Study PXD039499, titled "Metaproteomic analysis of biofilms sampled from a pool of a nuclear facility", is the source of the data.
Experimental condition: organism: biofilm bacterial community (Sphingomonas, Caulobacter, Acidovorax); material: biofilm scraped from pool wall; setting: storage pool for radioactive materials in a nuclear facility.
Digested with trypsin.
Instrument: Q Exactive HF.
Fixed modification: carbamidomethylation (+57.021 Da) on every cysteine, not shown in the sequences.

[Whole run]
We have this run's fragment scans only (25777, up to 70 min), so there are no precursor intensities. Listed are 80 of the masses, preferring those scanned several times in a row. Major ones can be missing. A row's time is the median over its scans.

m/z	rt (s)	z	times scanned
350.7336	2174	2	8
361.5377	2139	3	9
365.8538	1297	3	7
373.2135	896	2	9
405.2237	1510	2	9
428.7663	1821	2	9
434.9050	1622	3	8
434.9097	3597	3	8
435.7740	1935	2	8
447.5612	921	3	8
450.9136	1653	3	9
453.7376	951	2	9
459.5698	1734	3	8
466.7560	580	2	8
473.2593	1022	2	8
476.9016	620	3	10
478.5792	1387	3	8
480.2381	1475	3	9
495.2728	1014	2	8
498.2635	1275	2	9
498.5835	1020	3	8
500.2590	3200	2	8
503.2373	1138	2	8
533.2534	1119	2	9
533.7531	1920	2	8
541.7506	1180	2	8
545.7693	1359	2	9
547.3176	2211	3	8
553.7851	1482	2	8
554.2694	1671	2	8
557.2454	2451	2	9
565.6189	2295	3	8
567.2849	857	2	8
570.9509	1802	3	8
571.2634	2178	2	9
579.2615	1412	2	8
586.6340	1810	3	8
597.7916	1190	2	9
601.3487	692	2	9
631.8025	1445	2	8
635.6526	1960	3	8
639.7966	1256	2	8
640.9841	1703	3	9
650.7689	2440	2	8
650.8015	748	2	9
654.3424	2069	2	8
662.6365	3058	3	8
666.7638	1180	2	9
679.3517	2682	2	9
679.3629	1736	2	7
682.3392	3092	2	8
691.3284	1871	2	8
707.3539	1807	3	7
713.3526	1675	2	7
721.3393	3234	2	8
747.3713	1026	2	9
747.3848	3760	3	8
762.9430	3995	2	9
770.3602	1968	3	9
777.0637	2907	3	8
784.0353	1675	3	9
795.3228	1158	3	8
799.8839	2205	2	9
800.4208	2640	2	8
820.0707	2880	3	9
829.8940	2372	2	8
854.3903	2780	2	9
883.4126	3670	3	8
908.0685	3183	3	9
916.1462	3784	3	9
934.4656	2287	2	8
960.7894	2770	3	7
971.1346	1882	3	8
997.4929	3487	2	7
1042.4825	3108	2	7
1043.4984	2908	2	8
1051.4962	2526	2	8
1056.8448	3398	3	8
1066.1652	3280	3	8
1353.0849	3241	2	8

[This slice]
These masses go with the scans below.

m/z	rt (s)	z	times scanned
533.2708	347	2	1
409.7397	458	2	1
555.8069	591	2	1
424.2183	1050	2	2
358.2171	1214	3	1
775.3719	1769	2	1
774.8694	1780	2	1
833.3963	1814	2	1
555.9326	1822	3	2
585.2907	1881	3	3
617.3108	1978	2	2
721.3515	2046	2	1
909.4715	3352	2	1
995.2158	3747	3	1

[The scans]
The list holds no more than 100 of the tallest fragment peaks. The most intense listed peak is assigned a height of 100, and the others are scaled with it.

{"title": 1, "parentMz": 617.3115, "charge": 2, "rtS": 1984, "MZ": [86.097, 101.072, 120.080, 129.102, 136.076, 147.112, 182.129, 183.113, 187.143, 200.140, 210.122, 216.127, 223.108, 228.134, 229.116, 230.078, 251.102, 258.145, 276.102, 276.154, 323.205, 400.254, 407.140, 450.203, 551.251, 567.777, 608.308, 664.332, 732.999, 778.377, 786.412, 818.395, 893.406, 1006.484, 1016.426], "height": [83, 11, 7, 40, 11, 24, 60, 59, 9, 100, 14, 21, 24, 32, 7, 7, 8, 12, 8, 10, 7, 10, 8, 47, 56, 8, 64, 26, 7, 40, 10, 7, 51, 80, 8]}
Leading candidate: no confident match

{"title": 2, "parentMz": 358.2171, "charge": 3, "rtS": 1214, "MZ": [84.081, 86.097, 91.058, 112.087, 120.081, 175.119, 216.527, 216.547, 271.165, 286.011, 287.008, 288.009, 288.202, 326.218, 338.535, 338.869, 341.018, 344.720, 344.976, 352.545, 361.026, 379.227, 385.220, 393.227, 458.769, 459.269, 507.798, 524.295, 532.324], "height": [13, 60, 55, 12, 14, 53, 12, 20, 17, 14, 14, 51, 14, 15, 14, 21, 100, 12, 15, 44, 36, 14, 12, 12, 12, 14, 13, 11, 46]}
Leading candidate: RLDRPFIR
Match confidence: 99%
Annotation: 86.097 immonium L/I, 112.087 immonium R-NH3, 120.081 immonium F, 175.119 y1, 271.165 b4^2+, 288.202 y2, 344.720 y5^2+, 352.545 prec-NH3^3+, 385.220 b3, 393.227 b6^2+, 458.769 y7^2+, 459.269 y7^2+ M+1, 524.295 b4-NH3, 532.324 y4

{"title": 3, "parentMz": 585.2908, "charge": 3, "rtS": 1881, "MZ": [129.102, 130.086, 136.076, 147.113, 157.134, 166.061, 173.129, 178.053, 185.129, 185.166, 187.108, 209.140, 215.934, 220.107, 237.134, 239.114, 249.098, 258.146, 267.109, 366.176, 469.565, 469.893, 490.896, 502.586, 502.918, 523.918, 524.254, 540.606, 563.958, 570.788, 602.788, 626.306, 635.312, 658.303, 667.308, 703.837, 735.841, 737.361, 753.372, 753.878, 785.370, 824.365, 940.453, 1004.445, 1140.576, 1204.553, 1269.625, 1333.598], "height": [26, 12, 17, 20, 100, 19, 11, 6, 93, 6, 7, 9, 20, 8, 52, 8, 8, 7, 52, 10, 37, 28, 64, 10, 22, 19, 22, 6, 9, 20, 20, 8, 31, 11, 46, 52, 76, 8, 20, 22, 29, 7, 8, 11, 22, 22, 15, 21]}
Leading candidate: ALVHESIYDRFM[Oxidation]EK
Match confidence: 90%
Annotation: 129.102 y1-H2O, 130.086 y1-NH3, 136.076 immonium Y, 147.113 y1, 157.134 a2, 185.129 b2, 209.140 internal-VH-CO, 237.134 internal-VH, 239.114 internal-HE-CO, 249.098 internal-HE-H2O, 258.146 y2-H2O, 267.109 internal-HE, 366.176 internal-VHE, 490.896 y11^3+, 523.918 y12^3+, 524.254 y12^3+ M+1, 563.958 prec-CH4SO^3+, 570.788 y9-CH4SO^2+, 602.788 y9^2+, 635.312 y10-CH4SO^2+, 658.303 y10-H2O^2+, 667.308 y10^2+, 703.837 y11-CH4SO^2+, 735.841 y11^2+, 753.372 y12-CH4SO^2+, 753.878 y12-CH4SO^2+ M+1, 785.370 y12^2+, 824.365 y6-NH3, 940.453 y7-CH4SO, 1004.445 y7, 1204.553 y9, 1333.598 y10

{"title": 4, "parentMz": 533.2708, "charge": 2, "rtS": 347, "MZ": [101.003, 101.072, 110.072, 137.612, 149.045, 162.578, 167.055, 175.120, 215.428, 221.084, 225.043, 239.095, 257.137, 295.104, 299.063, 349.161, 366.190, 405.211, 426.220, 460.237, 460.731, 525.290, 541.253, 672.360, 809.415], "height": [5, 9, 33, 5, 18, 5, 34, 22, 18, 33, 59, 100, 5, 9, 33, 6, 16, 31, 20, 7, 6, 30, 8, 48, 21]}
Leading candidate: AGQHFVNHR
Match confidence: 99%
Annotation: 101.072 a2, 110.072 immonium H, 175.120 y1, 405.211 y6^2+, 426.220 y3, 460.731 y7-NH3^2+, 525.290 y4, 541.253 b5, 672.360 y5, 809.415 y6

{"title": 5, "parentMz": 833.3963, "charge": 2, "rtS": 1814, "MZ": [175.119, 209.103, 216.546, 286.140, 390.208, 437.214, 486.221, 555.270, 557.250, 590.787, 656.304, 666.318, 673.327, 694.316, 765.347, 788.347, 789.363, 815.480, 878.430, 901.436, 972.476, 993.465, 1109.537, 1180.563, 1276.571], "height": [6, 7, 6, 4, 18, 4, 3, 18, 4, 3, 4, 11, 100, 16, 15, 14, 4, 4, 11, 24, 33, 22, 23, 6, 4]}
Leading candidate: GLDAEAHAIDPADQSR
Match confidence: 99%
Annotation: 175.119 y1, 209.103 internal-AH, 286.140 b3, 390.208 y3, 437.214 internal-HAID, 486.221 b5, 555.270 y10^2+, 557.250 b6, 590.787 y11^2+, 656.304 y6-NH3, 666.318 a7, 673.327 y6, 694.316 b7, 765.347 b8, 788.347 y7, 878.430 b9, 901.436 y8, 972.476 y9, 993.465 b10, 1109.537 y10, 1180.563 y11, 1276.571 b13

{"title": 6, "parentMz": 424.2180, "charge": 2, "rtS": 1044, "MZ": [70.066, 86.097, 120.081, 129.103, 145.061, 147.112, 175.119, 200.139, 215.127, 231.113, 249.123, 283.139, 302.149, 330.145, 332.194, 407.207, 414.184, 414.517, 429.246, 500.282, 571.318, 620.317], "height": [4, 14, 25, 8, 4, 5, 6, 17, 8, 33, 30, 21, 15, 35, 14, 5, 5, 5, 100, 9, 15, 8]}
Leading candidate: EFAAPGQK
Match confidence: 99%
Annotation: 70.066 immonium P, 120.081 immonium F, 129.103 y1-H2O, 147.112 y1, 215.127 y4^2+, 249.123 a2, 283.139 internal-PGQ, 330.145 b3-H2O, 332.194 y3, 429.246 y4, 500.282 y5, 571.318 y6

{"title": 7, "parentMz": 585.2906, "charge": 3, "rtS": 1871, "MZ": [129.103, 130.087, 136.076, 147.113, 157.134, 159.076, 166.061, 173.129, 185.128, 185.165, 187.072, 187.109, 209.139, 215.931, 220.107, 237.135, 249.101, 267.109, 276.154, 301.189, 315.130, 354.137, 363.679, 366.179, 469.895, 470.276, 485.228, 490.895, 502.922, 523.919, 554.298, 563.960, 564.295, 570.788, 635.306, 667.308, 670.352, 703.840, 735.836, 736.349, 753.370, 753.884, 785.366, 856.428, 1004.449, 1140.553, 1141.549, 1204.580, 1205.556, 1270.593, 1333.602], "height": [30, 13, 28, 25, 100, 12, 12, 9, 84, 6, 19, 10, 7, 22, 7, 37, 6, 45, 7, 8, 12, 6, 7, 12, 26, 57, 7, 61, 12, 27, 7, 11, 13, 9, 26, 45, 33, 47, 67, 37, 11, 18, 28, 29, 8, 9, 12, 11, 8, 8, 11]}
The same precursor as scan 3 and at about the same time. Shared peaks include scan 3's y7, y9, y10, y10^2+, y11^2+, y11^3+, y12^2+ and y12^3+.
Leading candidate: ALVHESIYDRFM[Oxidation]EK
Match confidence: 99%
Annotation: 129.103 y1-H2O, 130.087 y1-NH3, 136.076 immonium Y, 147.113 y1, 157.134 a2, 185.128 b2, 276.154 y2, 363.679 y5^2+, 366.179 internal-VHE, 490.895 y11^3+, 523.919 y12^3+, 563.960 prec-CH4SO^3+, 564.295 prec-CH4SO^3+ M+1, 635.306 y10-CH4SO^2+, 667.308 y10^2+, 703.840 y11-CH4SO^2+, 735.836 y11^2+, 753.370 y12-CH4SO^2+, 785.366 y12^2+, 1004.449 y7, 1204.580 y9, 1333.602 y10

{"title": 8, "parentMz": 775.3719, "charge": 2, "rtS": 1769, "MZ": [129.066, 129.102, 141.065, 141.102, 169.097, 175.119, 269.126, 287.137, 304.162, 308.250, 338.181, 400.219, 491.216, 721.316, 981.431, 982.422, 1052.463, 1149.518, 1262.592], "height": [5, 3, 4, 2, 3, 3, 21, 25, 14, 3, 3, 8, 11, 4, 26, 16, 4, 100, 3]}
Leading candidate: ASQLPAPYNTSDER at M+1
Match confidence: 99%
Annotation: 141.065 b2-H2O, 141.102 internal-PA-CO, 169.097 internal-PA, 175.119 y1, 269.126 b3-H2O, 287.137 b3, 304.162 y2, 400.219 b4, 491.216 y8^2+, 721.316 y6, 981.431 y8, 1052.463 y9, 1149.518 y10, 1262.592 y11

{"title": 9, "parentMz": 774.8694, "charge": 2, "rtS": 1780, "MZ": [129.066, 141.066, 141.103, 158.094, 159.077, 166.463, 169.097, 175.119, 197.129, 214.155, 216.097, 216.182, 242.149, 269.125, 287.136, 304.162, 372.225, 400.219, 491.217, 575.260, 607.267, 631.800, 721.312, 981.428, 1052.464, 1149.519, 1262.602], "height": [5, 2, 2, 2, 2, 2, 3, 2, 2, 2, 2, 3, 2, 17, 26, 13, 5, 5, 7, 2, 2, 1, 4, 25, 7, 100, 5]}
Leading candidate: ASQLPAPYNTSDER
Match confidence: 99%
Annotation: 141.066 b2-H2O, 141.103 internal-PA-CO, 158.094 y1-NH3, 159.077 b2, 169.097 internal-PA, 175.119 y1, 214.155 internal-QL-CO, 216.097 internal-SQ, 242.149 internal-QL, 269.125 b3-H2O, 287.136 b3, 304.162 y2, 372.225 a4, 400.219 b4, 491.217 y8^2+, 575.260 y10^2+, 607.267 y5, 631.800 y11^2+, 721.312 y6, 981.428 y8, 1052.464 y9, 1149.519 y10, 1262.602 y11

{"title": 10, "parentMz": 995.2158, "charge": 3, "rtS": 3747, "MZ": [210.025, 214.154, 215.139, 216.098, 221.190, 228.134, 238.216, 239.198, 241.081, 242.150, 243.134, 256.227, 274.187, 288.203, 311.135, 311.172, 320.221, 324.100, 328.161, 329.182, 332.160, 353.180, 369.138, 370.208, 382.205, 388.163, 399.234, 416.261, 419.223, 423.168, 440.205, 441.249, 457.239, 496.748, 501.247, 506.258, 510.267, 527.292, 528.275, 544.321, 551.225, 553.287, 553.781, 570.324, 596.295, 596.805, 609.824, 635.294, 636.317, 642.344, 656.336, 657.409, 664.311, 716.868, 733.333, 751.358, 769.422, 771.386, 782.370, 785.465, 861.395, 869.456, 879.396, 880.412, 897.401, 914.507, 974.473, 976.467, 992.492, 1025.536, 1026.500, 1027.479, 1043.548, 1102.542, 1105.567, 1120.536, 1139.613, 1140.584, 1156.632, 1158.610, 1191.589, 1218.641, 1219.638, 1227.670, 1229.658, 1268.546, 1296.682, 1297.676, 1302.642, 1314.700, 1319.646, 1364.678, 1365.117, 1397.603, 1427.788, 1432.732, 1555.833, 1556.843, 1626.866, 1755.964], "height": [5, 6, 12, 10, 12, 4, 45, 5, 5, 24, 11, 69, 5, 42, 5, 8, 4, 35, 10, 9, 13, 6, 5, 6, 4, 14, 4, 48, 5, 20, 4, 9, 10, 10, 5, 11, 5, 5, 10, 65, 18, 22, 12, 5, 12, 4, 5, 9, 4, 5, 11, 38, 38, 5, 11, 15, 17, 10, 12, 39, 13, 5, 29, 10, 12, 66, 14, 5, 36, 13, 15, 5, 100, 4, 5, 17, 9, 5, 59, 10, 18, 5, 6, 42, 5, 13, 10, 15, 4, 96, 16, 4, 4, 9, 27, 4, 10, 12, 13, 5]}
Leading candidate: no peptide assigned

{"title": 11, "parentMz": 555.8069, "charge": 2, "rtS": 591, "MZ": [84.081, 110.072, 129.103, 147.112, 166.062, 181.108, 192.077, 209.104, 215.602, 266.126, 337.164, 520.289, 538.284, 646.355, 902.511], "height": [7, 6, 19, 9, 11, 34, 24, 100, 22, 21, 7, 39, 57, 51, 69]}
Leading candidate: AHGAKPPTGFK
Match confidence: 99%
Annotation: 84.081 immonium K-NH3, 110.072 immonium H, 129.103 y1-H2O, 147.112 y1, 181.108 a2, 209.104 b2, 266.126 b3, 337.164 b4, 520.289 y10^2+, 646.355 y6, 902.511 y9

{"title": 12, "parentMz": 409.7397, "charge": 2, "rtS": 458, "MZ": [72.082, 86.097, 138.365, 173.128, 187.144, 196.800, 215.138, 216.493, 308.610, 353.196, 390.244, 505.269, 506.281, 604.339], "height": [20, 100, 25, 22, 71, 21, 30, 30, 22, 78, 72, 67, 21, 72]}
Leading candidate: LTVDKSR
Match confidence: 85%
Annotation: 72.082 immonium V, 86.097 immonium L/I, 187.144 a2, 215.138 b2, 353.196 y6^2+, 390.244 y3, 505.269 y4, 604.339 y5

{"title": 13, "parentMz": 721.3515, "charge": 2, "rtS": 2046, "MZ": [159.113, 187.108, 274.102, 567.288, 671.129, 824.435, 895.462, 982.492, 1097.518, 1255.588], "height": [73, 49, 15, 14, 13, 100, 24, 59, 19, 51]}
Leading candidate: SVSADSAGSISTGFR
Match confidence: 90%
Annotation: 159.113 a2, 187.108 b2, 274.102 internal-SAD, 567.288 y5, 824.435 y8, 895.462 y9, 982.492 y10, 1097.518 y11, 1255.588 y13

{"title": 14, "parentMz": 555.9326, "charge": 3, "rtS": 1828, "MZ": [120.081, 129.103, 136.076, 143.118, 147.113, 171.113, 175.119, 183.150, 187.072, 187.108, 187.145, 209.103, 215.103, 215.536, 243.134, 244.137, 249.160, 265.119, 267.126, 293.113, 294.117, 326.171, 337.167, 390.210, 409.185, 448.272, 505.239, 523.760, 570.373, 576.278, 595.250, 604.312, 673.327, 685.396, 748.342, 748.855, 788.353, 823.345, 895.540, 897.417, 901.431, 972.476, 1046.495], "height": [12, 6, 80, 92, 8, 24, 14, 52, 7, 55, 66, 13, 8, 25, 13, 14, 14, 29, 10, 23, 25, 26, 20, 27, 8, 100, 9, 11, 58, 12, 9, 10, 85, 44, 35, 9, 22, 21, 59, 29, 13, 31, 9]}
The same neutral mass as scan 5, at another charge and at about the same time. The peaks in common include that scan's y1, y3, y6, y7, y8 and y9.
Leading candidate: GLDAEAHAIDPADQSR
Match confidence: 99%
Annotation: 143.118 a2, 171.113 b2, 175.119 y1, 326.171 internal-IDP, 337.167 y6^2+, 390.210 y3, 409.185 internal-AEAH, 505.239 y4, 576.278 y5, 673.327 y6, 748.342 y14^2+, 788.353 y7, 901.431 y8, 972.476 y9

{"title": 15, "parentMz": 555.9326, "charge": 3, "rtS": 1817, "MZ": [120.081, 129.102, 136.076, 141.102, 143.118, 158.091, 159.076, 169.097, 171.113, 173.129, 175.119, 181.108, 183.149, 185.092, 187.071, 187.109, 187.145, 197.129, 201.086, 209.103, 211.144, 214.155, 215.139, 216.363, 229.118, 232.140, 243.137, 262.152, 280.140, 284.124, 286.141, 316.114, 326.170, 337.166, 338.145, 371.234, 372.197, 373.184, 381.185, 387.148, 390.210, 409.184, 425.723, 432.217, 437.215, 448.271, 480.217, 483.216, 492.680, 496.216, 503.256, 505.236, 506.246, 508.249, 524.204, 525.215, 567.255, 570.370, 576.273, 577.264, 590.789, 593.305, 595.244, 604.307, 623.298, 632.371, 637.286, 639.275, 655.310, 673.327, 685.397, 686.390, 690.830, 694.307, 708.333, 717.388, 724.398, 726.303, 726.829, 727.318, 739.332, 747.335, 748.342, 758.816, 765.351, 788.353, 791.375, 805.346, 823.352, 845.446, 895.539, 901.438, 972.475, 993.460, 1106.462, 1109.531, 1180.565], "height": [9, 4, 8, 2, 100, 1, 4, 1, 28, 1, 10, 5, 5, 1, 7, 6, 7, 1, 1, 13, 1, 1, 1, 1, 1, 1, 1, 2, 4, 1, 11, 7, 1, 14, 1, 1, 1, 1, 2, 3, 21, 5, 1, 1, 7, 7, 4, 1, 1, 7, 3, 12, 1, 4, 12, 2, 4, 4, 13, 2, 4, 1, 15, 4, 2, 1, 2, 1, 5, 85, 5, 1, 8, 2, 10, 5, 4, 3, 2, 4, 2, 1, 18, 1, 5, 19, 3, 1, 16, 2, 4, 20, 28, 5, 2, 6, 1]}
The same precursor as scan 14 and at about the same time. The peaks in common include that scan's y4, y5, y6, y6^2+, y7, y8, y9 and y14^2+.
Leading candidate: GLDAEAHAIDPADQSR
Match confidence: 99%
Annotation: 141.102 internal-PA-CO, 143.118 a2, 158.091 y1-NH3, 159.076 internal-DA-CO, 169.097 internal-PA, 171.113 b2, 175.119 y1, 181.108 internal-AH-CO, 187.071 internal-DA, 201.086 internal-AE, 209.103 internal-AH, 229.118 internal-LD, 262.152 y2, 280.140 internal-AHA, 284.124 internal-DPA, 286.141 b3, 316.114 internal-DAE, 326.170 internal-IDP, 337.166 y6^2+, 338.145 internal-EAH, 372.197 y3-H2O, 373.184 y3-NH3, 387.148 internal-DAEA, 390.210 y3, 409.184 internal-AEAH, 437.215 internal-HAID, 505.236 y4, 576.273 y5, 590.789 y11^2+, 655.310 y12^2+, 673.327 y6, 690.830 y13^2+, 739.332 y14-H2O^2+, 747.335 b8-H2O, 748.342 y14^2+, 765.351 b8, 788.353 y7, 901.438 y8, 972.475 y9, 993.460 b10, 1109.531 y10, 1180.565 y11

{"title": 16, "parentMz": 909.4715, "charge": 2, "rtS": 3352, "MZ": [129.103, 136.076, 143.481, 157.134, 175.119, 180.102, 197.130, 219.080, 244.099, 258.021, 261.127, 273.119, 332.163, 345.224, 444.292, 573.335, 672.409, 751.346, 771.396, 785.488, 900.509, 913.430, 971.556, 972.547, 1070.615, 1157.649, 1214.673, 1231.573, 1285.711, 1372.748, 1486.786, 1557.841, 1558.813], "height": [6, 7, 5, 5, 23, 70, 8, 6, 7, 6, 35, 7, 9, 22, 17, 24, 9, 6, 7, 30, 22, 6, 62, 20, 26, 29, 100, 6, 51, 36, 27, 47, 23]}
Leading candidate: LM[Oxidation]ANSAGSVADLVEVGIR
Match confidence: 99%
Annotation: 175.119 y1, 197.130 b2-CH4SO, 219.080 internal-M[Oxidation]A, 261.127 b2, 273.119 internal-ANS, 332.163 b3, 345.224 y3, 444.292 y4, 573.335 y5, 672.409 y6, 785.488 y7, 900.509 y8, 971.556 y9, 1070.615 y10, 1157.649 y11, 1214.673 y12, 1285.711 y13, 1372.748 y14, 1486.786 y15, 1557.841 y16

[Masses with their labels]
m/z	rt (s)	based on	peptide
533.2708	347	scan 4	AGQHFVNHR
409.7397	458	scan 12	LTVDKSR
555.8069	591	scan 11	AHGAKPPTGFK
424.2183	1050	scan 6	EFAAPGQK
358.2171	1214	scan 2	RLDRPFIR
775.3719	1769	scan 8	ASQLPAPYNTSDER at M+1
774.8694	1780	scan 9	ASQLPAPYNTSDER
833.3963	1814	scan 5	GLDAEAHAIDPADQSR
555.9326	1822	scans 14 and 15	GLDAEAHAIDPADQSR
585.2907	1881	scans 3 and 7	ALVHESIYDRFM[Oxidation]EK
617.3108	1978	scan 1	unknown
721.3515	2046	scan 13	SVSADSAGSISTGFR
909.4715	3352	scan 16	LM[Oxidation]ANSAGSVADLVEVGIR
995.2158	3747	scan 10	unknown